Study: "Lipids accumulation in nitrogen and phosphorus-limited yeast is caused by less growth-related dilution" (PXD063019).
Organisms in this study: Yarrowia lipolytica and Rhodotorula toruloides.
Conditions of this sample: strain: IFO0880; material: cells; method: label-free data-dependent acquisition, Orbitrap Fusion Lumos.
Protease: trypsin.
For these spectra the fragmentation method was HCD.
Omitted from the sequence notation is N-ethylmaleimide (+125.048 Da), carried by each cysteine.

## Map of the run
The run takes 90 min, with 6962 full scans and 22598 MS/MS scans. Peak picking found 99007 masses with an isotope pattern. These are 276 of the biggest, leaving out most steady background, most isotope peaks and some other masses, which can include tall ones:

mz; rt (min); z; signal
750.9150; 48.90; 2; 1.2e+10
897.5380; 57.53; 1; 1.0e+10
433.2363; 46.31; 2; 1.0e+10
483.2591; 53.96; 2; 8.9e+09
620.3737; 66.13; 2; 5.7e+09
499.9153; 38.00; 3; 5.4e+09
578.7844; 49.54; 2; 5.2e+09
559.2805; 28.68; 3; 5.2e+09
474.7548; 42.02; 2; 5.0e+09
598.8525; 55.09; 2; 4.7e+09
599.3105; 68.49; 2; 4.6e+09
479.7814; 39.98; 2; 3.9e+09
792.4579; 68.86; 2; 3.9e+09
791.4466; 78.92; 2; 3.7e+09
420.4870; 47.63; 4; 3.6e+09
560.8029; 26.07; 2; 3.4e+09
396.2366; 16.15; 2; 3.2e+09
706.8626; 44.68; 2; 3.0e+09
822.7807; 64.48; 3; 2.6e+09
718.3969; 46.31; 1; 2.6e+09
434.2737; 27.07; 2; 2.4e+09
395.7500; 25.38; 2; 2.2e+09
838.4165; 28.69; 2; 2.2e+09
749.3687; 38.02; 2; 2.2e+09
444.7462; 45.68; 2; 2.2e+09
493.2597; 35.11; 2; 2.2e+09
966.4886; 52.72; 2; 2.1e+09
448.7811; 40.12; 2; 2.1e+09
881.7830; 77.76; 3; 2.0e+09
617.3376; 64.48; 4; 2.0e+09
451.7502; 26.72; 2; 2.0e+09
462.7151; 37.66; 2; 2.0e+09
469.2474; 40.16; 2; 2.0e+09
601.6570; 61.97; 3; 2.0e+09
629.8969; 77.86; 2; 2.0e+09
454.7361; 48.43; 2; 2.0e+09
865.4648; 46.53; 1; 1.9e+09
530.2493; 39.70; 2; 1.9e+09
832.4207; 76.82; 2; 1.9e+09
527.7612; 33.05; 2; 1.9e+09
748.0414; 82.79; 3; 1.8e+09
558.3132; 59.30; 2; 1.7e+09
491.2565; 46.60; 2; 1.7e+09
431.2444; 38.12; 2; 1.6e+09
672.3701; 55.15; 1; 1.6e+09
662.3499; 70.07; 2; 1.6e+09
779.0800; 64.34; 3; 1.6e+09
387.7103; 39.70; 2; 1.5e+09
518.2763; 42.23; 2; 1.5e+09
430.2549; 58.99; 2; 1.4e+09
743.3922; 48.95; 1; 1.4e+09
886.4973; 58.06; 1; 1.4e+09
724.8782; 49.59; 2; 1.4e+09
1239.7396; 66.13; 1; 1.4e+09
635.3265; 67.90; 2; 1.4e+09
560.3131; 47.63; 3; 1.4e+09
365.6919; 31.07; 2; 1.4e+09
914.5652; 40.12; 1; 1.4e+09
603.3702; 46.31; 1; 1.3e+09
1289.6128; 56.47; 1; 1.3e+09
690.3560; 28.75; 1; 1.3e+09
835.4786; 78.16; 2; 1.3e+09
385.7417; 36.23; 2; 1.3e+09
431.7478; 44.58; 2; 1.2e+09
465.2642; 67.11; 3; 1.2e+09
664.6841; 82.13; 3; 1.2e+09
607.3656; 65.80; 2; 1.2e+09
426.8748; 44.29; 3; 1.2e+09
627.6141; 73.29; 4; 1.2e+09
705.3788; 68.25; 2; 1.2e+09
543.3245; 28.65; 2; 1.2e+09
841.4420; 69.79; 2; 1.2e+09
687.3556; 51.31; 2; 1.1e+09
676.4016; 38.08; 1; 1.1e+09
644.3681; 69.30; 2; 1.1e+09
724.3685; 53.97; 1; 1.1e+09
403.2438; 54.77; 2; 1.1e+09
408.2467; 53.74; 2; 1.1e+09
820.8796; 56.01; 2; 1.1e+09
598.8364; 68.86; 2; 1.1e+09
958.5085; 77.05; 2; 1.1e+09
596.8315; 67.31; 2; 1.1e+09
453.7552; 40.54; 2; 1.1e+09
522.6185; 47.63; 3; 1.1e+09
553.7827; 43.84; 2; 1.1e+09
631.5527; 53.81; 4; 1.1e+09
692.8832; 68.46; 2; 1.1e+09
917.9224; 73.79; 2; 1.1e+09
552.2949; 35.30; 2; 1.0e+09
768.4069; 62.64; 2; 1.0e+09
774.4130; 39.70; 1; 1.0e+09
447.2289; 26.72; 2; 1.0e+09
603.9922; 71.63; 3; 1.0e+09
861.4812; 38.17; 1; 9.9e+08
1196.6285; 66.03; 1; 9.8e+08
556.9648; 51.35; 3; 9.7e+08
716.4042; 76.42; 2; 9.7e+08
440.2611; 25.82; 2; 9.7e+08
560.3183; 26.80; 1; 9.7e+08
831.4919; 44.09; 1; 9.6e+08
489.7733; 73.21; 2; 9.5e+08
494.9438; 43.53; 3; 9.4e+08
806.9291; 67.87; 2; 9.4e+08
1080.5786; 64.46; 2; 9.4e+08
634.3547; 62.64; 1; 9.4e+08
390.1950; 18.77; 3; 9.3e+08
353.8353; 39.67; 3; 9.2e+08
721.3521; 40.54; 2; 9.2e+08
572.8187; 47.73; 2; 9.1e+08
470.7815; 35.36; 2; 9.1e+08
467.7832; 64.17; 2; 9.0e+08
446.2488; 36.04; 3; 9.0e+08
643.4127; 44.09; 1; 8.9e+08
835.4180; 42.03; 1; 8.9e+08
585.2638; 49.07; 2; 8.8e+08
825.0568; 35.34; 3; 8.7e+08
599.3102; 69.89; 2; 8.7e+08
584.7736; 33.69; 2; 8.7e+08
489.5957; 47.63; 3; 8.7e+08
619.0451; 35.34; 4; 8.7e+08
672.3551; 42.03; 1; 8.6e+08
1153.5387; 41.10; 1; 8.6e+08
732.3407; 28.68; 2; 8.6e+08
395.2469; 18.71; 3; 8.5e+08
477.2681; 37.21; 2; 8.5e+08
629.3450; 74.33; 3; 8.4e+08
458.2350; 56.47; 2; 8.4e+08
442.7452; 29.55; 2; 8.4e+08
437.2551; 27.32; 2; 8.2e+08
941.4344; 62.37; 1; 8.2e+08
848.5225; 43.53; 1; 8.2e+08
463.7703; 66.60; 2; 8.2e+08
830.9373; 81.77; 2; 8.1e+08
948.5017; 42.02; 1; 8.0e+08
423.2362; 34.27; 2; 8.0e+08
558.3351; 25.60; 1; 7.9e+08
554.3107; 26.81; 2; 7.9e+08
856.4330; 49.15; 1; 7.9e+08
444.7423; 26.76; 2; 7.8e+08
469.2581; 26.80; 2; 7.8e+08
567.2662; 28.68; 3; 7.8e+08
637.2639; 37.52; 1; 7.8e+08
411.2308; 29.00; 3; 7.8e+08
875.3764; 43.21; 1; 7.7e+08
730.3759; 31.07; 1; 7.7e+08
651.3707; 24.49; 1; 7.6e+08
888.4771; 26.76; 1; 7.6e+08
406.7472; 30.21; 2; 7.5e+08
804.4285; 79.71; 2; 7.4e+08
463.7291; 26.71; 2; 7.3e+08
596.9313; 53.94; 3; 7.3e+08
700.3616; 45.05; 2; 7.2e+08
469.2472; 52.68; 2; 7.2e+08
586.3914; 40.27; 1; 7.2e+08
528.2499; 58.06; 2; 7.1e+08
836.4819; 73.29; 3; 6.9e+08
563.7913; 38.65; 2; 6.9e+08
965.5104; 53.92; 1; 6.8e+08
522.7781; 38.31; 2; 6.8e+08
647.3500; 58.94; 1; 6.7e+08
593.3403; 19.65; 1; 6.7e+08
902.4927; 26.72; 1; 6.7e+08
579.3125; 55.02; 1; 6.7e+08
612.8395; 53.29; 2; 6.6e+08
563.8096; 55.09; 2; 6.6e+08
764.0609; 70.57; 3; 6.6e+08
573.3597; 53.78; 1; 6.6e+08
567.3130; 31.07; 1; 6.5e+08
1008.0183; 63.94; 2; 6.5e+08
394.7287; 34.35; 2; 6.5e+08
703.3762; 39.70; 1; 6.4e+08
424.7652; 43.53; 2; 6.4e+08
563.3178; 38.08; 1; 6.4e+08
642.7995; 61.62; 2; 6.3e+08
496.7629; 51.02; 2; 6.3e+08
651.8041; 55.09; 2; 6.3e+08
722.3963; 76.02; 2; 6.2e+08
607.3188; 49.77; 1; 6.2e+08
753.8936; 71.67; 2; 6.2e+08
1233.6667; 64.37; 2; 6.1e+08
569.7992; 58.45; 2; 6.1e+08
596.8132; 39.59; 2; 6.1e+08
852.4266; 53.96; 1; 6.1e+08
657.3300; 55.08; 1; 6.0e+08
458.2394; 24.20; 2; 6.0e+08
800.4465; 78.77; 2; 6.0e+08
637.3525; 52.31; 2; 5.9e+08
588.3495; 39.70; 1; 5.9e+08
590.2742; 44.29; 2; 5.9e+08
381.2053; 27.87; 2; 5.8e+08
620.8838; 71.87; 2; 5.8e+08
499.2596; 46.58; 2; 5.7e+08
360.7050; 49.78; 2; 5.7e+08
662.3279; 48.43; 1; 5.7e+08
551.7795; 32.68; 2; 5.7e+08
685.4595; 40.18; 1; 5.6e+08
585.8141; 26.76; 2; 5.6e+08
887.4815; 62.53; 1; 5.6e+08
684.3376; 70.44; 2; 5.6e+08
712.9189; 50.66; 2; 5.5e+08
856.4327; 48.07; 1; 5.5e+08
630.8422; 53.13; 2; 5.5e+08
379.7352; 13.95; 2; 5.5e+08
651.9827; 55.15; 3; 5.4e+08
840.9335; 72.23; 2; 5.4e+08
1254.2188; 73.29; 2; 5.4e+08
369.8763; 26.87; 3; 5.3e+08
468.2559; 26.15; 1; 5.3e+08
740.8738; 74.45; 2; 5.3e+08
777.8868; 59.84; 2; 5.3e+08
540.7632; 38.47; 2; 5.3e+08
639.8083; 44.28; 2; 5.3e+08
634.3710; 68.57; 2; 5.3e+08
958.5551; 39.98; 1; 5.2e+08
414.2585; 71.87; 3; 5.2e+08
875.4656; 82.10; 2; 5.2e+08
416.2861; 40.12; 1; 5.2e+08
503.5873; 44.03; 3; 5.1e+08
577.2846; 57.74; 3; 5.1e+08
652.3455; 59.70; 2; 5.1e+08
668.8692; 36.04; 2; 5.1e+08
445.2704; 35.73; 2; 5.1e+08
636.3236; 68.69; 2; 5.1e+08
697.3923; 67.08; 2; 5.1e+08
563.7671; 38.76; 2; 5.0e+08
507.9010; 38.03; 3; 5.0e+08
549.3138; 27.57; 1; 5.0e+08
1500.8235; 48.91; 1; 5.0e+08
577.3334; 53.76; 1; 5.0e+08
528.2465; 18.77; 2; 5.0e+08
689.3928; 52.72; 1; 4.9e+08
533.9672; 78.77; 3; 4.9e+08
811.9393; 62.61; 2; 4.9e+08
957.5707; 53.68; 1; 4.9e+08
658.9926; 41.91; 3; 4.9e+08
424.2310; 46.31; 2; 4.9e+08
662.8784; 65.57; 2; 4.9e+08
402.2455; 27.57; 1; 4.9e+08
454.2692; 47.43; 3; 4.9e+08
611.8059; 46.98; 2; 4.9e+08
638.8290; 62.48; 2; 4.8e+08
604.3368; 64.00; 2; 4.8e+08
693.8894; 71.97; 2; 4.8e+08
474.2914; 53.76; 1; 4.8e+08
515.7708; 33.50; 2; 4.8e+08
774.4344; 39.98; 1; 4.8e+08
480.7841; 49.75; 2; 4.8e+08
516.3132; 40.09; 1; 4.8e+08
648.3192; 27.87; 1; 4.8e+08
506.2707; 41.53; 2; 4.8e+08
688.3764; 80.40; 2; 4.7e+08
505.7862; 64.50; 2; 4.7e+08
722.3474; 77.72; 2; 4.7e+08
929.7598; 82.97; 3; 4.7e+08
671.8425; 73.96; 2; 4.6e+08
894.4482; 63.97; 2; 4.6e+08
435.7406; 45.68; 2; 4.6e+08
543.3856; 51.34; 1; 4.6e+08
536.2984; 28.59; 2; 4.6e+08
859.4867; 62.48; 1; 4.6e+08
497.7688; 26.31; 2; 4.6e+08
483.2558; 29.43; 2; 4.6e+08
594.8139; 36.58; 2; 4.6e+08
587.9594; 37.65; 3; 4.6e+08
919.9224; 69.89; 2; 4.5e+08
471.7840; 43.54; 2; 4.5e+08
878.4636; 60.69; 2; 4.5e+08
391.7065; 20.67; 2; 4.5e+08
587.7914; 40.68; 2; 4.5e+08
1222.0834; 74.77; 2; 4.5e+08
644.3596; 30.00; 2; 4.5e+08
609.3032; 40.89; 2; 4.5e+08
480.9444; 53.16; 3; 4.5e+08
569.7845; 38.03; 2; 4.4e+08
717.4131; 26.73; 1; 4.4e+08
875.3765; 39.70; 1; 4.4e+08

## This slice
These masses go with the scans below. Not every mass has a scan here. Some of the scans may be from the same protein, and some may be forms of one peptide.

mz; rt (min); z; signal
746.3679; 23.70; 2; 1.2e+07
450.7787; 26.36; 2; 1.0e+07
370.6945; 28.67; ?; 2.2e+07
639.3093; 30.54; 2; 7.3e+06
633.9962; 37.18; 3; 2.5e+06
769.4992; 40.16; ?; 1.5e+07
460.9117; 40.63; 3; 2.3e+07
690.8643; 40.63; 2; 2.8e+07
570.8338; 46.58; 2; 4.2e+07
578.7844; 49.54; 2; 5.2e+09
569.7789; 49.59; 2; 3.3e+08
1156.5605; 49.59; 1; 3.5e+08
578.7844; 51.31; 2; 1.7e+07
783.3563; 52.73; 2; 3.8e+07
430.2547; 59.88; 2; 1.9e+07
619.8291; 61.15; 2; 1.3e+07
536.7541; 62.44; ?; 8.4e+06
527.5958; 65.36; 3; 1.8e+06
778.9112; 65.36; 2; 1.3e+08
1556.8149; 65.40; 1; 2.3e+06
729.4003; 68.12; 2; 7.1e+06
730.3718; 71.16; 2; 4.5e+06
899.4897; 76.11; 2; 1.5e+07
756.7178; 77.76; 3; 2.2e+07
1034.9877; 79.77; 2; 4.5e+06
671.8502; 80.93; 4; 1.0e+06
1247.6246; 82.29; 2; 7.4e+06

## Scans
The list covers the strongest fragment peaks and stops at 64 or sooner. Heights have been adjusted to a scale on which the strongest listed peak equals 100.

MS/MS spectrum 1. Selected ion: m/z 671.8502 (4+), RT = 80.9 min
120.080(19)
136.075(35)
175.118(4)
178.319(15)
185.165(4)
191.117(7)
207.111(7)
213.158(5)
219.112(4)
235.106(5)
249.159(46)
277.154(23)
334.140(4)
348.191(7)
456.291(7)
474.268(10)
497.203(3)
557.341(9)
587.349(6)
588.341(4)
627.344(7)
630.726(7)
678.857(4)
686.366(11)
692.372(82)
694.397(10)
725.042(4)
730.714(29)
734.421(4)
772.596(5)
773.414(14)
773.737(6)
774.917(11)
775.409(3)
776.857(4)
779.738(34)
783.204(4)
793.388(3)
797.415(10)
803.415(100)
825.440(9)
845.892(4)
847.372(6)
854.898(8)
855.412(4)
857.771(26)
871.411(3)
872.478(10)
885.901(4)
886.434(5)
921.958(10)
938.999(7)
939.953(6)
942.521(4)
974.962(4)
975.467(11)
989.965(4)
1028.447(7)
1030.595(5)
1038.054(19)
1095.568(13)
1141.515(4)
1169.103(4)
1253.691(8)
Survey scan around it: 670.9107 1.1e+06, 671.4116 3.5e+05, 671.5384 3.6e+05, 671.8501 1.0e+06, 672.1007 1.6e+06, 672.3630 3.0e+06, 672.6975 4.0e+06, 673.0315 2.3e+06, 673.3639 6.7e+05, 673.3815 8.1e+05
Ranking:
- IYAFDPTNLTHSAPLTTFHTPLAR [very strong, 99%]
From: BY PROTMAP: gi|342319729|gb|EGU11676.1| Proteophosphoglycan ppg4 [Rhodotorula glutinis ATCC 204091] (FGENESH: predicted gene_6.404, A0A0K3CK69)
Annotation: 175.118 y1, 456.291 y4, 557.341 y5, 694.397 y6, 942.521 y8, 1253.691 y11, 774.917 y14++, 825.440 y15++, 938.999 y17++, 1038.054 y19++, 692.372 y19+++, 1095.568 y20++, 730.714 y20+++, 1169.103 y21++, 779.738 y21+++, 803.415 y22+++, 857.771 y23+++, 277.154 b2, 348.191 b3, 249.159 a2, 191.117 int AF-CO, 207.111 int YA-CO, 219.112 int AF, 235.106 int YA, 334.140 int AFD, 497.203 int YAFD, 120.080 imm. F, 136.075 imm. Y

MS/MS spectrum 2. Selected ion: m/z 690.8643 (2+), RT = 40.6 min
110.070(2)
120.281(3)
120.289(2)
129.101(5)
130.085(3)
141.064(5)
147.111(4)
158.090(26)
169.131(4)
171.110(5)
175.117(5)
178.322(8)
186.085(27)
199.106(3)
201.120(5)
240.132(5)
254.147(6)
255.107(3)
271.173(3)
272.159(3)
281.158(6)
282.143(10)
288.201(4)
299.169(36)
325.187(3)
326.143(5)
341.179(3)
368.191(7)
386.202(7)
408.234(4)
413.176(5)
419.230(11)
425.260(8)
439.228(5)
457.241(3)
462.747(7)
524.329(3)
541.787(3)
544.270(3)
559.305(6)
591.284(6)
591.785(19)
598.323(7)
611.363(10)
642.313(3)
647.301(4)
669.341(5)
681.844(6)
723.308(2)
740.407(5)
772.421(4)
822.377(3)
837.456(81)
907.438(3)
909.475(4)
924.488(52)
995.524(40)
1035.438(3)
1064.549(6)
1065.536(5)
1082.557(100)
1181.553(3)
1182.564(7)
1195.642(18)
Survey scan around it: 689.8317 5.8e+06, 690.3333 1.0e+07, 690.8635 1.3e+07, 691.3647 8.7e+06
Ranking:
- NALSASPESVHLR [very strong, 99%]
From: DNA replication complex GINS protein PSF3 (RHTO0S_03e09142g, A0A061ALE4)
Annotation: 175.117 y1, 288.201 y2, 425.260 y3, 524.329 y4, 611.363 y5, 740.407 y6, 837.456 y7, 419.230 y7++, 924.488 y8, 462.747 y8++, 995.524 y9, 1082.557 y10, 541.787 y10++, 1195.642 y11, 598.323 y11++, 186.085 b2, 299.169 b3, 386.202 b4, 457.241 b5, 544.270 b6, 408.234 y3-NH3, 1064.549 y10-H2O, 1065.536 y10-NH3, 281.158 b3-H2O, 282.143 b3-NH3, 368.191 b4-H2O, 439.228 b5-H2O, 158.090 a2, 271.173 a3, 254.147 int ALS-H2O, 272.159 int ALS, 110.070 imm. H

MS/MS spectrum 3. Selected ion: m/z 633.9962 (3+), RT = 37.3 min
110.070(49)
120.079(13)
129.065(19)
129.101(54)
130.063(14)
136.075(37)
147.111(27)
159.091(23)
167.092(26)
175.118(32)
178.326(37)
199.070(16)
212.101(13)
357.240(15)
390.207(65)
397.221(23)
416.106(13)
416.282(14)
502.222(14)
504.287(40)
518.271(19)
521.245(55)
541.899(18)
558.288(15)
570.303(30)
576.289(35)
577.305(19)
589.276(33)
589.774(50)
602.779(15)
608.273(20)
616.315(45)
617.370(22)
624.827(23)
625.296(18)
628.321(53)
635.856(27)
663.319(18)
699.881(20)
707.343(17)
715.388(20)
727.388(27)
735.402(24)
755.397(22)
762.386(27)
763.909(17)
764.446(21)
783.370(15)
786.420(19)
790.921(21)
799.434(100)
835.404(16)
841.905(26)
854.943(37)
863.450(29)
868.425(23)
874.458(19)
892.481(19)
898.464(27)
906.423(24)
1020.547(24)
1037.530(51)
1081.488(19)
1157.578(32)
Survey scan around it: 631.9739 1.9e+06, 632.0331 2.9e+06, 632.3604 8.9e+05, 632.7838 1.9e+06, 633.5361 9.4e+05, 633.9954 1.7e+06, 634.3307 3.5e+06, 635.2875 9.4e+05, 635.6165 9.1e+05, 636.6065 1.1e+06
Ranking:
- SSQAQQHLQQFISNRK [very strong, 99%]
From: BY PROTMAP: gi|342319729|gb|EGU11676.1| Proteophosphoglycan ppg4 [Rhodotorula glutinis ATCC 204091] (FGENESH: predicted gene_6.404, A0A0K3CK69)
Annotation: 147.111 y1, 504.287 y4, 617.370 y5, 764.446 y6, 1020.547 y8, 635.856 y10++, 699.881 y11++, 763.909 y12++, 799.434 y13++, 863.450 y14++, 502.222 b5, 129.101 y1-H2O, 755.397 y12-NH3++, 790.921 y13-NH3++, 854.943 y14-NH3++, 898.464 y15-NH3++, 868.425 b15-H2O++, 628.321 precursor-NH3+++, 110.070 imm. H, 120.079 imm. F

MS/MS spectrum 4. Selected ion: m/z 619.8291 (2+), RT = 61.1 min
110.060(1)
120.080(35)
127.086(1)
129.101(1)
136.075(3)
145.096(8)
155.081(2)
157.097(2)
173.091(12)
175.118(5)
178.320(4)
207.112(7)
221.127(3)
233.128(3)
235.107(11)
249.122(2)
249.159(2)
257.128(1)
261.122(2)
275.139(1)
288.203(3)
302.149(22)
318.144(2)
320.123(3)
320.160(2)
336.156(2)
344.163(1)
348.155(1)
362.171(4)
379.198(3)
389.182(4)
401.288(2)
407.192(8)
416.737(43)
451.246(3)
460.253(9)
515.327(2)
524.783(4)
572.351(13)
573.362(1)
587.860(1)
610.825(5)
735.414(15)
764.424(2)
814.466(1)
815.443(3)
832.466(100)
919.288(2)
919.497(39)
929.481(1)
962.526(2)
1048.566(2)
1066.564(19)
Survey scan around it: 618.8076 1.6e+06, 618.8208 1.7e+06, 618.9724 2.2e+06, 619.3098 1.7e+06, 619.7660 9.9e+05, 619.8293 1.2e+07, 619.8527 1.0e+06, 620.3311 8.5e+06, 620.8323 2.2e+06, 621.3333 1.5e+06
Ranking:
- ATFSPYGNLIR [very strong, 99%]
From: BY PROTMAP: gi|342319729|gb|EGU11676.1| Proteophosphoglycan ppg4 [Rhodotorula glutinis ATCC 204091] (FGENESH: predicted gene_6.404, A0A0K3CK69)
Annotation: 175.118 y1, 288.203 y2, 401.288 y3, 515.327 y4, 572.351 y5, 735.414 y6, 832.466 y7, 416.737 y7++, 919.497 y8, 460.253 y8++, 1066.564 y9, 173.091 b2, 320.160 b3, 407.192 b4, 815.443 y7-NH3, 451.246 y8-H2O++, 1048.566 y9-H2O, 524.783 y9-H2O++, 155.081 b2-H2O, 302.149 b3-H2O, 389.182 b4-H2O, 145.096 a2, 379.198 a4, 610.825 precursor-H2O++, 207.112 int FS-CO, 221.127 int TF-CO, 233.128 int PY-CO, 235.107 int FS, 249.122 int TF, 261.122 int PY, 318.144 int PYG, 336.156 int TFS, 348.155 int SPY, 120.080 imm. F, 136.075 imm. Y

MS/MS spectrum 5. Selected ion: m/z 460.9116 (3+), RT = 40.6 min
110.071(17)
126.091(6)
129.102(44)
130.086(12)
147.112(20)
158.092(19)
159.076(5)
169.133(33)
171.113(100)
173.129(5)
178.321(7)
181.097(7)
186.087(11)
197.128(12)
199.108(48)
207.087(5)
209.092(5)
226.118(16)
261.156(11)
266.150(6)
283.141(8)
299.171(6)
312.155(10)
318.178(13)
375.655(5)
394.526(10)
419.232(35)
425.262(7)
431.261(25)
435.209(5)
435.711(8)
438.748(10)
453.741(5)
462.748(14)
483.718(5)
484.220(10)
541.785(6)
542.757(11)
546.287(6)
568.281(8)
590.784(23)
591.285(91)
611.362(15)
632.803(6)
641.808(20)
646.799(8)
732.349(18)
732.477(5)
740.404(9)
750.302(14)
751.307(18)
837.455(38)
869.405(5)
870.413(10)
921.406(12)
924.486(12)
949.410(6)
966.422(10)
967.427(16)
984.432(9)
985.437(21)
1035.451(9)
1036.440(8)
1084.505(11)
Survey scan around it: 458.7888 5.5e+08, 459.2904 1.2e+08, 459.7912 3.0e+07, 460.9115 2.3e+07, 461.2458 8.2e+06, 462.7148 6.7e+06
The same neutral mass as scan 2, in a different charge state and at about the same time. Shared peaks include scan 2's y3, y5, y6, y7, y7++, y8, y8++ and y10++.
Ranking:
- NALSASPESVHLR [very strong, 99%]
From: DNA replication complex GINS protein PSF3 (RHTO0S_03e09142g, A0A061ALE4)
Annotation: 425.262 y3, 611.362 y5, 740.404 y6, 837.455 y7, 419.232 y7++, 924.486 y8, 462.748 y8++, 541.785 y10++, 186.087 b2, 299.171 b3, 453.741 y8-H2O++, 158.092 a2, 110.071 imm. H

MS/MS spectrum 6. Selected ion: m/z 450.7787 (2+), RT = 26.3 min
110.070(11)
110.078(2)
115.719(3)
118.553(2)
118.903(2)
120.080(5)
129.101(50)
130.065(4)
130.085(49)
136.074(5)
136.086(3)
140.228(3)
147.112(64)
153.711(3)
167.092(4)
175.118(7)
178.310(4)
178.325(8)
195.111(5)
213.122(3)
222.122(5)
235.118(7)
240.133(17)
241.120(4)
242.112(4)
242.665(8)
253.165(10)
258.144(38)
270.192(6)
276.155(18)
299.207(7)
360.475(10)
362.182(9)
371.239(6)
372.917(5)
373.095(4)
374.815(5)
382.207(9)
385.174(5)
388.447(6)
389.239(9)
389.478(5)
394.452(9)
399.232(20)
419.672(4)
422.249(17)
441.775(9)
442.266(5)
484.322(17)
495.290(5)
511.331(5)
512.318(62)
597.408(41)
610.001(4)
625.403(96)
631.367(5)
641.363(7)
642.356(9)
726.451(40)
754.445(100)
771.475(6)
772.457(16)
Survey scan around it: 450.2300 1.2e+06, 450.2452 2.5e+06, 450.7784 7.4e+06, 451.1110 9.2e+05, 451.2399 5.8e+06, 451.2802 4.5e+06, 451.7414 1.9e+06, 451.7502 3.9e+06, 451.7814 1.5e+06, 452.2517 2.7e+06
Ranking:
- LRELLEK [weak, 45%]
- LREIIEK [very weak, 10%]
Mass alone cannot separate the I and L versions.
From: NADH dehydrogenase [ubiquinone] flavoprotein 1, mitochondrial (nubm, Q9UUU2, Yarrowia lipolytica), if the peptide is right
Annotation (best match): 147.112 y1, 276.155 y2, 389.239 y3, 631.367 y5, 270.192 b2, 399.232 b3, 512.318 b4, 625.403 b5, 754.445 b6, 129.101 y1-H2O, 130.085 y1-NH3, 258.144 y2-H2O, 253.165 b2-NH3, 382.207 b3-NH3, 495.290 b4-NH3, 371.239 a3, 484.322 a4, 597.408 a5, 726.451 a6, 441.775 precursor-H2O++, 442.266 precursor-NH3++

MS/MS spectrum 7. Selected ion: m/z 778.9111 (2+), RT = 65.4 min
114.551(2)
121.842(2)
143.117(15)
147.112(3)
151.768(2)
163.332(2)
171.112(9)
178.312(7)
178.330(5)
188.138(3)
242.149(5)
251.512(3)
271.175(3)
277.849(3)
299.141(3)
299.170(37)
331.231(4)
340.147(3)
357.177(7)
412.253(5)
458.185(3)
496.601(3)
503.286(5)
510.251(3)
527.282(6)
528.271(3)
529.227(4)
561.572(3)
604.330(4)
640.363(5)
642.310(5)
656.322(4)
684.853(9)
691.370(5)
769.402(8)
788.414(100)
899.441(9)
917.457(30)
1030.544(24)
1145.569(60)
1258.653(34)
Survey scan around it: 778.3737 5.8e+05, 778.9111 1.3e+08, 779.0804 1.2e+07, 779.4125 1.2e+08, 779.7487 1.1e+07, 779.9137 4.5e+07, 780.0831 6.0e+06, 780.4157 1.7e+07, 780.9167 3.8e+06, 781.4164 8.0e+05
Ranking:
- GLQIDLEPSTGDAIK [very strong, 99%]
From: Tubulin beta chain (RHTO0S_06e07888g, A0A061AWI8)
Annotation: 147.112 y1, 331.231 y3, 503.286 y5, 604.330 y6, 691.370 y7, 788.414 y8, 917.457 y9, 1030.544 y10, 1145.569 y11, 1258.653 y12, 171.112 b2, 299.170 b3, 412.253 b4, 527.282 b5, 640.363 b6, 769.402 b7, 899.441 y9-H2O, 684.853 y13-H2O++, 510.251 b5-NH3, 143.117 a2, 271.175 a3, 242.149 int LQ, 357.177 int QID, 458.185 int PSTGD, 529.227 int PSTGDA

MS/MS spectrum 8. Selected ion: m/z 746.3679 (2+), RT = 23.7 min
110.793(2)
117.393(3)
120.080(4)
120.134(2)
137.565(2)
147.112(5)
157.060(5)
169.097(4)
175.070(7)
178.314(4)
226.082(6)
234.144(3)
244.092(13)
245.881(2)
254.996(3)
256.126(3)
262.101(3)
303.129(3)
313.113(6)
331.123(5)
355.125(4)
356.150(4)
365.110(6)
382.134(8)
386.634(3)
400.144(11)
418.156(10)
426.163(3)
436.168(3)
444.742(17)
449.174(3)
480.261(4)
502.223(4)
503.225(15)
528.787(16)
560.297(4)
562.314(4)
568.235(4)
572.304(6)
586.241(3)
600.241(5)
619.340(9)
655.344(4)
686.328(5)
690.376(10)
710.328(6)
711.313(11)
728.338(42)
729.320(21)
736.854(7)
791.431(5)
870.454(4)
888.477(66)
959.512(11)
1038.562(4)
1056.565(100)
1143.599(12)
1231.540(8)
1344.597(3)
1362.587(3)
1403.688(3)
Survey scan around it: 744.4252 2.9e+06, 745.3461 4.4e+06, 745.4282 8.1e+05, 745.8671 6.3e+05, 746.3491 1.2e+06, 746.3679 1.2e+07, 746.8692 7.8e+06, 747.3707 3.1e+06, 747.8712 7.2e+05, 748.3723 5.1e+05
Ranking:
- SSSSSPAPTAGGGTISK [very strong, 99%]
From: BY PROTMAP: gi|342319729|gb|EGU11676.1| Proteophosphoglycan ppg4 [Rhodotorula glutinis ATCC 204091] (FGENESH: predicted gene_6.404, A0A0K3CK69)
Annotation: 147.112 y1, 234.144 y2, 562.314 y6, 619.340 y7, 690.376 y8, 791.431 y9, 888.477 y10, 444.742 y10++, 959.512 y11, 480.261 y11++, 1056.565 y12, 528.787 y12++, 1143.599 y13, 572.304 y13++, 175.070 b2, 262.101 b3, 436.168 b5, 1038.562 y12-H2O, 157.060 b2-H2O, 244.092 b3-H2O, 331.123 b4-H2O, 418.156 b5-H2O, 586.241 b7-H2O, 169.097 int PA

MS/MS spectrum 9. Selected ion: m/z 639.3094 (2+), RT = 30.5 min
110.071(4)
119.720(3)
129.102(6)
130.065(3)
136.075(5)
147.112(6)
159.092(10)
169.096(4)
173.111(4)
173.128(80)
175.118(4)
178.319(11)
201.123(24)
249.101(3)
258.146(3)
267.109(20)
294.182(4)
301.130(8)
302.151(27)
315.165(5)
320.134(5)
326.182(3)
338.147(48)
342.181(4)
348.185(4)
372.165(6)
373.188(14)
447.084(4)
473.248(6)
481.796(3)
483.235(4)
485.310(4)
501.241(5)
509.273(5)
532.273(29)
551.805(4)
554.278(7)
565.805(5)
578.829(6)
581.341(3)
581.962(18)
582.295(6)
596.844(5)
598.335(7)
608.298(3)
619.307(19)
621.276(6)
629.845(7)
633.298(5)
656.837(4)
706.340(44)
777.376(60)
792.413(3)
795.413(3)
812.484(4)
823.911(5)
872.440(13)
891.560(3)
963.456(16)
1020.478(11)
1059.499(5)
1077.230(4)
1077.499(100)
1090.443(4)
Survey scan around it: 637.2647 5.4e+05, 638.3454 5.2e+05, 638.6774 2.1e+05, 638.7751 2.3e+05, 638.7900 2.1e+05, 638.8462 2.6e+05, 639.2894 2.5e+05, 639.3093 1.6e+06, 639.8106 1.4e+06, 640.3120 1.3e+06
Ranking:
- TVGGWASSPSSGGK [very strong, 99%]
From: BY PROTMAP: gi|342319729|gb|EGU11676.1| Proteophosphoglycan ppg4 [Rhodotorula glutinis ATCC 204091] (FGENESH: predicted gene_6.404, A0A0K3CK69)
Annotation: 147.112 y1, 348.185 y4, 532.273 y6, 619.307 y7, 706.340 y8, 777.376 y9, 963.456 y10, 1020.478 y11, 1077.499 y12, 201.123 b2, 258.146 b3, 315.165 b4, 501.241 b5, 129.102 y1-H2O, 1059.499 y12-H2O, 483.235 b5-H2O, 554.278 b6-H2O, 173.128 a2, 301.130 int GGW, 372.165 int GGWA, 159.092 imm. W

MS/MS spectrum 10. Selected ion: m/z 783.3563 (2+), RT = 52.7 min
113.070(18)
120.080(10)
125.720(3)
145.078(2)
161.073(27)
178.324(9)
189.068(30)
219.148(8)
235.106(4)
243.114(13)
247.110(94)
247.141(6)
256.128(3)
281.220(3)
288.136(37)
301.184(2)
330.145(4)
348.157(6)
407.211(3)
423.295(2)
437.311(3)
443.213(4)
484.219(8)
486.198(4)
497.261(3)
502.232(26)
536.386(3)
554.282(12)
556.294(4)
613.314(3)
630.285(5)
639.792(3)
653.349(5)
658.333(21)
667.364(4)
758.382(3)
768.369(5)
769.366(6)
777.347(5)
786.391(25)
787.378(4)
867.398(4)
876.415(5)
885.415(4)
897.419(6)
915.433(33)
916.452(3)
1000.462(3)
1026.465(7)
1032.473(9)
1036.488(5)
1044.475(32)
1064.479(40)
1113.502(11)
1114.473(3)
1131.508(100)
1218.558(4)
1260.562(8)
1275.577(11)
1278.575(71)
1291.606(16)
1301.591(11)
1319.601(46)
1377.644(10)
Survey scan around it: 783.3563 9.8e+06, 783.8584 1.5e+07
Ranking:
- GMVFSEEQRPGTPM [very strong, 99%]
From: Elongation factor 2 (AAT19DRAFT_14093, A0A2T0AAN7)
Annotation: 247.110 y2, 348.157 y3, 502.232 y5, 658.333 y6, 786.391 y7, 915.433 y8, 1044.475 y9, 1131.508 y10, 1278.575 y11, 639.792 y11++, 1377.644 y12, 189.068 b2, 288.136 b3, 1064.479 b9, 1218.558 b11, 1319.601 b12, 330.145 y3-H2O, 484.219 y5-H2O, 769.366 y7-NH3, 897.419 y8-H2O, 1026.465 y9-H2O, 1113.502 y10-H2O, 1114.473 y10-NH3, 1260.562 y11-H2O, 1301.591 b12-H2O, 161.073 a2, 1036.488 a9, 1291.606 a12, 235.106 int FS, 256.128 int PGT, 120.080 imm. F

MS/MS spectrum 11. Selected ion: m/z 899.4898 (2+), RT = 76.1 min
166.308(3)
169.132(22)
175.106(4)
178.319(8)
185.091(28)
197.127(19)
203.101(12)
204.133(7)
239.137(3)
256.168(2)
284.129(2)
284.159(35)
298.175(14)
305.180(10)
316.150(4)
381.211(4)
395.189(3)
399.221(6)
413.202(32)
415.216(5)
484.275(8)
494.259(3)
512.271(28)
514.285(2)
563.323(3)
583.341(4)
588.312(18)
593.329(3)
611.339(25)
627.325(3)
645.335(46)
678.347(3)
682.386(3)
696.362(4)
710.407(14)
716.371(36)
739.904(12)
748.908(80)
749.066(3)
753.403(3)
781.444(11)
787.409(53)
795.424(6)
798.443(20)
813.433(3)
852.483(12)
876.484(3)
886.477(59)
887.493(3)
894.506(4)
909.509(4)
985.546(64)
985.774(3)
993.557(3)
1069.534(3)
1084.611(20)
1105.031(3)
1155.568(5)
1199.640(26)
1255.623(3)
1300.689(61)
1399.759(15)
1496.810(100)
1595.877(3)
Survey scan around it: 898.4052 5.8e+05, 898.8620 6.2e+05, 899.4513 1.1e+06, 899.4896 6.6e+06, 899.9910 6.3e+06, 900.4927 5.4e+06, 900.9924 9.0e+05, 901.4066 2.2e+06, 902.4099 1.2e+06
Ranking:
- TTVPVTDVVVAAGPWTGK [very strong, 99%]
From: FAD dependent oxidoreductase (FGENESH: predicted gene_4.166, A0A0K3C9U0)
Annotation: 204.133 y2, 305.180 y3, 588.312 y5, 645.335 y6, 716.371 y7, 787.409 y8, 886.477 y9, 985.546 y10, 1084.611 y11, 1199.640 y12, 1300.689 y13, 1399.759 y14, 1496.810 y15, 748.908 y15++, 1595.877 y16, 798.443 y16++, 203.101 b2, 399.221 b4, 813.433 b8, 627.325 y6-H2O, 484.275 y10-H2O++, 739.904 y15-H2O++, 185.091 b2-H2O, 284.159 b3-H2O, 381.211 b4-H2O, 696.362 b7-H2O, 795.424 b8-H2O, 993.557 b10-H2O, 175.106 a2, 169.132 int VP-CO, 197.127 int VP, 298.175 int TVP, 316.150 int VTD, 413.202 int PVTD, 415.216 int VTDV, 512.271 int PVTDV, 611.339 int PVTDVV

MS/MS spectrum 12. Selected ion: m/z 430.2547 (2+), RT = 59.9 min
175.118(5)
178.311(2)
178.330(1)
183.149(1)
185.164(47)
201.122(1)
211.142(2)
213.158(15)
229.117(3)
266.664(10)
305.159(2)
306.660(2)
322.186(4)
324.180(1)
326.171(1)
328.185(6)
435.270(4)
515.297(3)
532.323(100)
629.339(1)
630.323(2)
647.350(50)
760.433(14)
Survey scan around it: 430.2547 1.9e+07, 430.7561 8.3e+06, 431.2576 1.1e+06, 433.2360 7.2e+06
Ranking:
- VLDPIFR [very strong, 99%]
From: Elongation factor 2 (AAT19DRAFT_14093, A0A2T0AAN7)
Annotation: 175.118 y1, 322.186 y2, 435.270 y3, 532.323 y4, 266.664 y4++, 647.350 y5, 324.180 y5++, 760.433 y6, 213.158 b2, 328.185 b3, 305.159 y2-NH3, 515.297 y4-NH3, 629.339 y5-H2O, 630.323 y5-NH3, 185.164 a2, 183.149 int PI-CO, 201.122 int LD-CO, 211.142 int PI, 229.117 int LD, 326.171 int LDP

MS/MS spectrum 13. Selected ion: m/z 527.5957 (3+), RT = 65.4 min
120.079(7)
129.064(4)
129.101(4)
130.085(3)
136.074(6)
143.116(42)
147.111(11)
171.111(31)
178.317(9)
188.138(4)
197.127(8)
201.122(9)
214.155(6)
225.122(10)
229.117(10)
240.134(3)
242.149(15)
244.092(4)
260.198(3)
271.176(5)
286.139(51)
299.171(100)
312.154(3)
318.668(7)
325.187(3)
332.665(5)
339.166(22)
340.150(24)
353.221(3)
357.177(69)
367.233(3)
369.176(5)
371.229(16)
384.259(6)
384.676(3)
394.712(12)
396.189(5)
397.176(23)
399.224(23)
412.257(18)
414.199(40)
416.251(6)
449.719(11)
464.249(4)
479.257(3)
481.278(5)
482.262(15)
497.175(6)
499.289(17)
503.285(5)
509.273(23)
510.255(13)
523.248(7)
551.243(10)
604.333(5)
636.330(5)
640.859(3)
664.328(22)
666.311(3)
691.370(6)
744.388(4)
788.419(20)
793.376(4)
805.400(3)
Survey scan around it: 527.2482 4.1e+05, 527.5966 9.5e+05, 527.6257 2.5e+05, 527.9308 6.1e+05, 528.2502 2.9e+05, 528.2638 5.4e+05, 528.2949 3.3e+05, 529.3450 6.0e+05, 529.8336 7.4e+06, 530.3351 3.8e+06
Against scan 7, the neutral mass is about 23.96 Da heavier. Recurring here: that scan's b2, b3, b4, y1, y5, y6, y7 and y8. Shifted by that mass: scan 7's b5 to 551.243, b6 to 664.328, b7 to 793.376.
Ranking:
- GLQIDLEPSTGDAIK, carrying an aluminium ion in place of three protons (+23.958 Da) at an undetermined site [strong, 90%]
From: Tubulin beta chain (RHTO0S_06e07888g, A0A061AWI8)
Annotation: 147.111 y1, 260.198 y2, 503.285 y5, 604.333 y6, 691.370 y7, 788.419 y8, 394.712 y8++, 171.111 b2, 299.171 b3, 412.257 b4, 551.243 b5, 664.328 b6, 793.376 b7, 130.085 y1-NH3, 143.116 a2, 271.176 a3, 384.259 a4, 523.248 a5, 636.330 a6, 244.092 int GDA, 286.139 int PST, 357.177 int GDAI

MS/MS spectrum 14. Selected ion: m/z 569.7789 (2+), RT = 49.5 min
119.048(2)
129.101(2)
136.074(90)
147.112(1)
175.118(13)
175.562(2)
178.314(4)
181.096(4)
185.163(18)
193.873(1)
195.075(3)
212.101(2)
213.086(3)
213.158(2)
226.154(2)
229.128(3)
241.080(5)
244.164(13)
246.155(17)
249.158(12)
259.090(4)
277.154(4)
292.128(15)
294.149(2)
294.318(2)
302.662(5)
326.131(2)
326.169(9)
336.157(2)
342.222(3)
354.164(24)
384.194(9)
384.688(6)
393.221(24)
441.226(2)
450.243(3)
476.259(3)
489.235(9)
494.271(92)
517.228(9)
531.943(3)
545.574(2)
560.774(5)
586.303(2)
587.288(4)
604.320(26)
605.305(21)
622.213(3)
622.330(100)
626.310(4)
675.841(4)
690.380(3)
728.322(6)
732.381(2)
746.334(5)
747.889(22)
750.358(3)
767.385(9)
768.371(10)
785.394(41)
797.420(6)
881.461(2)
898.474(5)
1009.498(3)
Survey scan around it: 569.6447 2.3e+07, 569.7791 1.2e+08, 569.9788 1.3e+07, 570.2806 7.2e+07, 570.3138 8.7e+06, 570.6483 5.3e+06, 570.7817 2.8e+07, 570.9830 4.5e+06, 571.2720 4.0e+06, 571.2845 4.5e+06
Ranking:
- EE[-18.0106]LYQTFAR [weak, 55%]
- E[-18.0106]ELYQTFAR [very weak, 35%]
The fragments leave the site open.
From: Elongation factor 2 (AAT19DRAFT_14093, A0A2T0AAN7)
Annotation (best match): 175.118 y1, 246.155 y2, 393.221 y3, 494.271 y4, 622.330 y5, 785.394 y6, 898.474 y7, 1009.498 y8, 241.080 b2, 354.164 b3, 517.228 b4, 746.334 b6, 229.128 y2-NH3, 476.259 y4-H2O, 604.320 y5-H2O, 605.305 y5-NH3, 302.662 y5-H2O++, 767.385 y6-H2O, 768.371 y6-NH3, 384.194 y6-H2O++, 384.688 y6-NH3++, 881.461 y7-NH3, 441.226 y7-NH3++, 336.157 b3-H2O, 728.322 b6-H2O, 213.086 a2, 326.169 a3, 489.235 a4, 560.774 precursor-H2O++, 249.158 int LY-CO, 277.154 int LY, 292.128 int YQ, 136.074 imm. Y

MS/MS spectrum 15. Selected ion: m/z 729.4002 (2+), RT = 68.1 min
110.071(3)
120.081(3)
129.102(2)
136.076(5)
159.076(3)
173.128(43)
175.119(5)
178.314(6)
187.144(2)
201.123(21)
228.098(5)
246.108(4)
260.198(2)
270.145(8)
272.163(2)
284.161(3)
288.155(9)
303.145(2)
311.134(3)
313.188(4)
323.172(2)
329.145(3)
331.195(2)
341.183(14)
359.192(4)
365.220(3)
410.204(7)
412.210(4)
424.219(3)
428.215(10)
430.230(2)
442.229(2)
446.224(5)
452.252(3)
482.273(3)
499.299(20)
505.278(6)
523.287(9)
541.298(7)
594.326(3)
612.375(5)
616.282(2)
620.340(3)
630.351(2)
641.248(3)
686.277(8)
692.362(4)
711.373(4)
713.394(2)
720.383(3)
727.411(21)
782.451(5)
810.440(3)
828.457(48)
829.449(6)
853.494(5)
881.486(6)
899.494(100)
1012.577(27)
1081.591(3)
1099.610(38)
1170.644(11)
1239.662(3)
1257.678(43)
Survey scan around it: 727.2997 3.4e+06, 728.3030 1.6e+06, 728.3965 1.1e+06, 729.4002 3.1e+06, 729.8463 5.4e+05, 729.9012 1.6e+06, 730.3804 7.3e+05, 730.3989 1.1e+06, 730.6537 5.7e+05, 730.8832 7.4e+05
Ranking: unassigned

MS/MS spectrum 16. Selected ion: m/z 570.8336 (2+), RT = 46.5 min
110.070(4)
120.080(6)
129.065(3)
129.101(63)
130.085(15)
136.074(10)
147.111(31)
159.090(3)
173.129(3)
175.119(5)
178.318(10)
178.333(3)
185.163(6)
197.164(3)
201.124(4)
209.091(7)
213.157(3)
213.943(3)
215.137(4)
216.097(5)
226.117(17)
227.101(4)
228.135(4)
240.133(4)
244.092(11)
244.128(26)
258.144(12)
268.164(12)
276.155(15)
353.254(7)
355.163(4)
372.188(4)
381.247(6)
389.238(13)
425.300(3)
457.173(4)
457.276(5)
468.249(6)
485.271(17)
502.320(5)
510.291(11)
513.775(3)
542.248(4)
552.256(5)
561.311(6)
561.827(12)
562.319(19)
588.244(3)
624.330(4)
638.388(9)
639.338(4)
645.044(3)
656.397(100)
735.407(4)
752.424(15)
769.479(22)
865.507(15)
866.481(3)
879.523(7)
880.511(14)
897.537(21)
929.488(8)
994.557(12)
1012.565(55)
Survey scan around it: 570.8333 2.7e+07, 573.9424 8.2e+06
Ranking:
- KDQIPGLLEK [very strong, 99%]
From: Elongation factor 2 (AAT19DRAFT_14093, A0A2T0AAN7)
Annotation: 147.111 y1, 276.155 y2, 389.238 y3, 502.320 y4, 656.397 y6, 769.479 y7, 897.537 y8, 1012.565 y9, 244.128 b2, 372.188 b3, 485.271 b4, 639.338 b6, 752.424 b7, 865.507 b8, 994.557 b9, 129.101 y1-H2O, 130.085 y1-NH3, 258.144 y2-H2O, 638.388 y6-H2O, 879.523 y8-H2O, 880.511 y8-NH3, 226.117 b2-H2O, 227.101 b2-NH3, 355.163 b3-NH3, 468.249 b4-NH3, 735.407 b7-NH3, 457.276 a4, 561.827 precursor-H2O++, 562.319 precursor-NH3++, 216.097 int DQ-CO, 244.092 int DQ, 268.164 int IPG, 381.247 int IPGL, 510.291 int PGLLE

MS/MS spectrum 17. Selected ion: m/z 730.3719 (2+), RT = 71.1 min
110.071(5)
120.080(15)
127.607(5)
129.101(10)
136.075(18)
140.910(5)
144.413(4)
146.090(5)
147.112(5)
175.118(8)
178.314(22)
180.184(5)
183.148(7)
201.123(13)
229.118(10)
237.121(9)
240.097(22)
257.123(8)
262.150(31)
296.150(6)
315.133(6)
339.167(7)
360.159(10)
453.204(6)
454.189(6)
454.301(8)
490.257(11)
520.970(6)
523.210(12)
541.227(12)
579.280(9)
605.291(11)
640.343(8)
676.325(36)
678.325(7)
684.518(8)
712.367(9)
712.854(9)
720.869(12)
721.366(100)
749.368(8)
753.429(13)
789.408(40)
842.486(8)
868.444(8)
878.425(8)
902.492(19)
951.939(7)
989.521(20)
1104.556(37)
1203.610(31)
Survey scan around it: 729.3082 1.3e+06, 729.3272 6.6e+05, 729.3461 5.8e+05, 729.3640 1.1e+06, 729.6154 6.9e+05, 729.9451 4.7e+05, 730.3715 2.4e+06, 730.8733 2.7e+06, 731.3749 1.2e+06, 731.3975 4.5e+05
Ranking:
- QQVDSLLADLDSR [very strong, 99%]
From: Armadillo-type fold (FGENESH: predicted gene_14.144, A0A0K3CP17)
Annotation: 175.118 y1, 262.150 y2, 490.257 y4, 605.291 y5, 676.325 y6, 789.408 y7, 902.492 y8, 989.521 y9, 1104.556 y10, 1203.610 y11, 257.123 b2, 240.097 b2-NH3, 339.167 b3-NH3, 453.204 b4-H2O, 454.189 b4-NH3, 541.227 b5-NH3, 721.366 precursor-H2O++, 201.123 int SL, 229.118 int DL

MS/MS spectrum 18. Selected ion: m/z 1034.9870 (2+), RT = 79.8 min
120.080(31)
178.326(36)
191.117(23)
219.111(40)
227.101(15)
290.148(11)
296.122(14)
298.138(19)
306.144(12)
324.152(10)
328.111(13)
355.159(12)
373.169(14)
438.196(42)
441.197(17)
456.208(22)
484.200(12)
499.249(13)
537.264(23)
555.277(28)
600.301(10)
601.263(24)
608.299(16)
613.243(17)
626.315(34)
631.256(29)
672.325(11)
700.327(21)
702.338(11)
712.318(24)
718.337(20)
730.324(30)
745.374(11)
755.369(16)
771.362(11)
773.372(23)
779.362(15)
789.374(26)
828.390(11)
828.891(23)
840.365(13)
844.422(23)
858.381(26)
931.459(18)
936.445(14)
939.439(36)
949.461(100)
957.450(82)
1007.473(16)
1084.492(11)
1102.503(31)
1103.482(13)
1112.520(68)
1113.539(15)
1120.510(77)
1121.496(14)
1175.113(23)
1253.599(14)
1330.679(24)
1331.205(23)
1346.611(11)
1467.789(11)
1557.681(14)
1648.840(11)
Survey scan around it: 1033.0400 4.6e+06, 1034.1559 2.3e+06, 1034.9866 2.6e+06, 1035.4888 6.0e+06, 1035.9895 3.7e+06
Ranking:
- EESLGDVQVYPEAGTVAFAS [strong, 90%]
From: Elongation factor 2 (AAT19DRAFT_14093, A0A2T0AAN7)
Annotation: 324.152 y3, 949.461 y10, 1112.520 y11, 631.256 b6, 730.324 b7, 858.381 b8, 957.450 b9, 1120.510 b10, 1346.611 b12, 306.144 y3-H2O, 328.111 b3-H2O, 441.197 b4-H2O, 613.243 b6-H2O, 712.318 b7-H2O, 840.365 b8-H2O, 939.439 b9-H2O, 1102.503 b10-H2O, 1103.482 b10-NH3, 191.117 int AF-CO, 219.111 int AF, 227.101 int PE, 290.148 int AFA, 298.138 int PEA, 355.159 int PEAG, 373.169 int SLGD, 456.208 int PEAGT, 555.277 int PEAGTV, 120.080 imm. F

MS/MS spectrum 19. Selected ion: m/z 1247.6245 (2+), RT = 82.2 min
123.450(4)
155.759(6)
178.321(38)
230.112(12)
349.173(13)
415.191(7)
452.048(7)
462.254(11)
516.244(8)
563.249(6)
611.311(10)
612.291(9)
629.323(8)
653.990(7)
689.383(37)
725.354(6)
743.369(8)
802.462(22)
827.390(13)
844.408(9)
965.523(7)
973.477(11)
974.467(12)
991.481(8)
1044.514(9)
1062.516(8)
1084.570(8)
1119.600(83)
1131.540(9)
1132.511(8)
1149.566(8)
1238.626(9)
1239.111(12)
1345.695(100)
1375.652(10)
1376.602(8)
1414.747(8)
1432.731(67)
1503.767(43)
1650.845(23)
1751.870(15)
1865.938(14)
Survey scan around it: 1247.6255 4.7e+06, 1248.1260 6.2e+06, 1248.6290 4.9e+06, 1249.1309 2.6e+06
Ranking:
- TQANTLNTFASPEPGYIGGLLSDK [very strong, 99%]
From: asparaginase (FGENESH: predicted gene_11.311, A0A0K3CJV7)
Annotation: 349.173 y3, 462.254 y4, 689.383 y7, 802.462 y8, 965.523 y9, 1119.600 y11, 1345.695 y13, 1432.731 y14, 1503.767 y15, 1650.845 y16, 1751.870 y17, 1865.938 y18, 230.112 b2, 415.191 b4, 516.244 b5, 629.323 b6, 743.369 b7, 844.408 b8, 991.481 b9, 1062.516 b10, 1149.566 b11, 1375.652 b13, 1414.747 y14-H2O, 611.311 b6-H2O, 612.291 b6-NH3, 725.354 b7-H2O, 827.390 b8-NH3, 973.477 b9-H2O, 974.467 b9-NH3, 1044.514 b10-H2O, 1131.540 b11-H2O, 1132.511 b11-NH3, 1238.626 precursor-H2O++, 1239.111 precursor-NH3++

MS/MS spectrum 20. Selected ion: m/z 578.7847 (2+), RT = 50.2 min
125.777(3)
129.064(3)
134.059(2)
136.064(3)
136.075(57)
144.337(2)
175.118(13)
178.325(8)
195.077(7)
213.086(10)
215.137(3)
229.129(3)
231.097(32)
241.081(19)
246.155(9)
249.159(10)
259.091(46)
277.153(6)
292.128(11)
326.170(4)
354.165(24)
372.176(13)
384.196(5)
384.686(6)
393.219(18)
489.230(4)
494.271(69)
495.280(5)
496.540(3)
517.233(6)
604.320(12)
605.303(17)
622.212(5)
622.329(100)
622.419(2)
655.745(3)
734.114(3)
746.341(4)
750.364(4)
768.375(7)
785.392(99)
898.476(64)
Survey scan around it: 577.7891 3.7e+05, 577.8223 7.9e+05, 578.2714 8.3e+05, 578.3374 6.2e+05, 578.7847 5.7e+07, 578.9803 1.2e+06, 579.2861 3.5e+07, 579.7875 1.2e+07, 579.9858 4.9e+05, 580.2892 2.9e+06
Ranking:
- EELYQTFAR [very strong, 99%]
From: Elongation factor 2 (AAT19DRAFT_14093, A0A2T0AAN7)
Annotation: 175.118 y1, 246.155 y2, 393.219 y3, 494.271 y4, 622.329 y5, 785.392 y6, 898.476 y7, 259.091 b2, 372.176 b3, 229.129 y2-NH3, 604.320 y5-H2O, 605.303 y5-NH3, 384.196 y6-H2O++, 384.686 y6-NH3++, 241.081 b2-H2O, 354.165 b3-H2O, 517.233 b4-H2O, 231.097 a2, 249.159 int LY-CO, 277.153 int LY, 292.128 int YQ, 136.075 imm. Y

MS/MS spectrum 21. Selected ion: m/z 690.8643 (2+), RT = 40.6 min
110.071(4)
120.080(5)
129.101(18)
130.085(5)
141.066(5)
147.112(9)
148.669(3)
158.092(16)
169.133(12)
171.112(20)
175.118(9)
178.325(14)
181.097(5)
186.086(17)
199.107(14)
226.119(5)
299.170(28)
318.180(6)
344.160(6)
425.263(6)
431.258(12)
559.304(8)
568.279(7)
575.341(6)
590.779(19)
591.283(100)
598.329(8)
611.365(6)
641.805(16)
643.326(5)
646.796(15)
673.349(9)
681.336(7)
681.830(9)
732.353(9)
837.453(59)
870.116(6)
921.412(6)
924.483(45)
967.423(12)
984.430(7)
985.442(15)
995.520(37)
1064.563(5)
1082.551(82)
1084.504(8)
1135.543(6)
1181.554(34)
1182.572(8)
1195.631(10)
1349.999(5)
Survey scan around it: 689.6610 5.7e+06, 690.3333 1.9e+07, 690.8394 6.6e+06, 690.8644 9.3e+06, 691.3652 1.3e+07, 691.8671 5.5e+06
Same precursor as scan 2 and at about the same time. Shared peaks include that scan's y1, y3, y5, y7, y8, y9, y10 and y11.
Ranking:
- NALSASPESVHLR [very strong, 99%]
From: DNA replication complex GINS protein PSF3 (RHTO0S_03e09142g, A0A061ALE4)
Annotation: 175.118 y1, 425.263 y3, 611.365 y5, 837.453 y7, 924.483 y8, 995.520 y9, 1082.551 y10, 1195.631 y11, 186.086 b2, 299.170 b3, 158.092 a2, 110.071 imm. H

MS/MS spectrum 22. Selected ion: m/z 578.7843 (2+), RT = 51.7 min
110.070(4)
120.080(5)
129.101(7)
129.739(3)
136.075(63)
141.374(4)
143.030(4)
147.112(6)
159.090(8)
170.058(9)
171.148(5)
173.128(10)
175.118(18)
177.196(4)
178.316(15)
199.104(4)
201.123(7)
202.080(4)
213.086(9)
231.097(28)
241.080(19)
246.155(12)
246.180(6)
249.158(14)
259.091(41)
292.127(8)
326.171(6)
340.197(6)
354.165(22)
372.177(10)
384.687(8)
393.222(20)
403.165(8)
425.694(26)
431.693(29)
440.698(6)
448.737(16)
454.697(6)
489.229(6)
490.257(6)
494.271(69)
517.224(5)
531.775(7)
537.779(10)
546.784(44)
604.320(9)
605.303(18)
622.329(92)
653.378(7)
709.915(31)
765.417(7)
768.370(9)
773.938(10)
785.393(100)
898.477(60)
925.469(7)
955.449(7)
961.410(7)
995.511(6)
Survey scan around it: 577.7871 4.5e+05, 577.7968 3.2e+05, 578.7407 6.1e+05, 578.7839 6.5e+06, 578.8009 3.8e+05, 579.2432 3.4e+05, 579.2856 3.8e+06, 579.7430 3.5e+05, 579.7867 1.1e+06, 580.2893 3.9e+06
The same precursor as scan 20. The peaks in common include that scan's b3, y1, y2, y3, y4, y5, y6 and y7.
Ranking:
- EELYQTFAR [very strong, 99%]
From: Elongation factor 2 (AAT19DRAFT_14093, A0A2T0AAN7)
Annotation: 175.118 y1, 246.155 y2, 393.222 y3, 494.271 y4, 622.329 y5, 785.393 y6, 898.477 y7, 259.091 b2, 372.177 b3, 604.320 y5-H2O, 605.303 y5-NH3, 768.370 y6-NH3, 384.687 y6-NH3++, 241.080 b2-H2O, 354.165 b3-H2O, 517.224 b4-H2O, 231.097 a2, 292.127 int YQ, 120.080 imm. F, 136.075 imm. Y

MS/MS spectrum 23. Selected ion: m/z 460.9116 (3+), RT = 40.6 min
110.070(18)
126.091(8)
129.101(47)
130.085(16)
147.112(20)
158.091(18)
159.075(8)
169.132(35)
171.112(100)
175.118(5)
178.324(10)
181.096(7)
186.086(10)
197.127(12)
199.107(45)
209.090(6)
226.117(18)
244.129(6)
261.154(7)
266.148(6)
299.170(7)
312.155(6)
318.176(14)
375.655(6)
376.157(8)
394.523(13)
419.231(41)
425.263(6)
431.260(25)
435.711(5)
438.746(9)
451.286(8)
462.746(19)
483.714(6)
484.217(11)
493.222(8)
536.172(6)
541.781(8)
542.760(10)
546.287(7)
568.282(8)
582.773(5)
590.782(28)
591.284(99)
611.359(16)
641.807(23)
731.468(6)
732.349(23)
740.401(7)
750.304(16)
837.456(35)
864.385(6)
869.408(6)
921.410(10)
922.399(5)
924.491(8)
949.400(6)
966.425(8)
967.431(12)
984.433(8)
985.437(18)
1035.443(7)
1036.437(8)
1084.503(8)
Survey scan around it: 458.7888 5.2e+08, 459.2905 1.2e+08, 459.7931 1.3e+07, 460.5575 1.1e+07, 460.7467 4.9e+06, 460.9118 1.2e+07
The same precursor as scan 5 and at about the same time. Recurring here: that scan's y3, y5, y6, y7, y7++, y8, y8++ and y10++.
Ranking:
- NALSASPESVHLR [very strong, 99%]
From: DNA replication complex GINS protein PSF3 (RHTO0S_03e09142g, A0A061ALE4)
Annotation: 175.118 y1, 425.263 y3, 611.359 y5, 740.401 y6, 837.456 y7, 419.231 y7++, 924.491 y8, 462.746 y8++, 541.781 y10++, 186.086 b2, 299.170 b3, 158.091 a2, 110.070 imm. H

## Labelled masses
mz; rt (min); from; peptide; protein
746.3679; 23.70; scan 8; SSSSSPAPTAGGGTISK; BY PROTMAP: gi|342319729|gb|EGU11676.1| Proteophosphoglycan ppg4 [Rhodotorula glutinis ATCC 204091] (A0A0K3CK69)
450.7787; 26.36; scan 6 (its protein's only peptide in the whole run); LRELLEK (only a guess); nubm, if the peptide is right (rests on one peptide)
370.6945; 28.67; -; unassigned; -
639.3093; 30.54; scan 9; TVGGWASSPSSGGK; BY PROTMAP: gi|342319729|gb|EGU11676.1| Proteophosphoglycan ppg4 [Rhodotorula glutinis ATCC 204091] (A0A0K3CK69)
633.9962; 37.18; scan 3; SSQAQQHLQQFISNRK; BY PROTMAP: gi|342319729|gb|EGU11676.1| Proteophosphoglycan ppg4 [Rhodotorula glutinis ATCC 204091] (A0A0K3CK69)
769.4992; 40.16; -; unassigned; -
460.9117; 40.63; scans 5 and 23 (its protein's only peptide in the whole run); NALSASPESVHLR; DNA replication complex GINS protein PSF3 (A0A061ALE4) (rests on one peptide)
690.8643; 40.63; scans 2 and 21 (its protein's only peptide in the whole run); NALSASPESVHLR; DNA replication complex GINS protein PSF3 (A0A061ALE4) (rests on one peptide)
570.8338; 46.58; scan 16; KDQIPGLLEK; Elongation factor 2 (A0A2T0AAN7)
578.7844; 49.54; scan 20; EELYQTFAR; Elongation factor 2 (A0A2T0AAN7)
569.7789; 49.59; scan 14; EE[-18.0106]LYQTFAR (site uncertain); Elongation factor 2 (A0A2T0AAN7)
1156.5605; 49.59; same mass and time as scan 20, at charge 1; EELYQTFAR; Elongation factor 2 (A0A2T0AAN7)
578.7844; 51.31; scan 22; EELYQTFAR; Elongation factor 2 (A0A2T0AAN7)
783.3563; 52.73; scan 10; GMVFSEEQRPGTPM; Elongation factor 2 (A0A2T0AAN7)
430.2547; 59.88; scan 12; VLDPIFR; Elongation factor 2 (A0A2T0AAN7)
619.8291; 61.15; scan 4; ATFSPYGNLIR; BY PROTMAP: gi|342319729|gb|EGU11676.1| Proteophosphoglycan ppg4 [Rhodotorula glutinis ATCC 204091] (A0A0K3CK69)
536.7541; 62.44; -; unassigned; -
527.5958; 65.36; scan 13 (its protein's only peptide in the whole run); GLQIDLEPSTGDAIK, carrying an aluminium ion in place of three protons (+23.958 Da) at an undetermined site; Tubulin beta chain (A0A061AWI8) (rests on one peptide)
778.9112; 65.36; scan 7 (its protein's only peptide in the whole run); GLQIDLEPSTGDAIK; Tubulin beta chain (A0A061AWI8) (rests on one peptide)
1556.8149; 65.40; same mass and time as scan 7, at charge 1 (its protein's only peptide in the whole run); GLQIDLEPSTGDAIK; Tubulin beta chain (A0A061AWI8) (rests on one peptide)
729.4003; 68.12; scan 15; unassigned; -
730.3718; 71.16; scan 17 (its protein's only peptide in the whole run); QQVDSLLADLDSR; Armadillo-type fold (A0A0K3CP17) (rests on one peptide)
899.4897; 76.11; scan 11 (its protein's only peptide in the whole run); TTVPVTDVVVAAGPWTGK; FAD dependent oxidoreductase (A0A0K3C9U0) (rests on one peptide)
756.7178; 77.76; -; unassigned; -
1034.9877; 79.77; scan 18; EESLGDVQVYPEAGTVAFAS; Elongation factor 2 (A0A2T0AAN7)
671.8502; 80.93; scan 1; IYAFDPTNLTHSAPLTTFHTPLAR; BY PROTMAP: gi|342319729|gb|EGU11676.1| Proteophosphoglycan ppg4 [Rhodotorula glutinis ATCC 204091] (A0A0K3CK69)
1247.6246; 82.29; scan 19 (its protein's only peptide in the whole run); TQANTLNTFASPEPGYIGGLLSDK; asparaginase (A0A0K3CJV7) (rests on one peptide)

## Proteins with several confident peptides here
- Scans 1, 3, 4, 8 and 9: 5 peptides of BY PROTMAP: gi|342319729|gb|EGU11676.1| Proteophosphoglycan ppg4 [Rhodotorula glutinis ATCC 204091] (FGENESH: predicted gene_6.404, A0A0K3CK69). These scans cover residues 67-80, 199-209, 2109-2132, 3412-3427 and 3684-3700 of its 3827 residues.
- Scans 10, 12, 14, 16, 18, 20 and 22: 5 peptides of Elongation factor 2 (AAT19DRAFT_14093, A0A2T0AAN7). These scans cover residues 216-224, 238-257, 321-327, 337-346 and 796-809 of its 886 residues.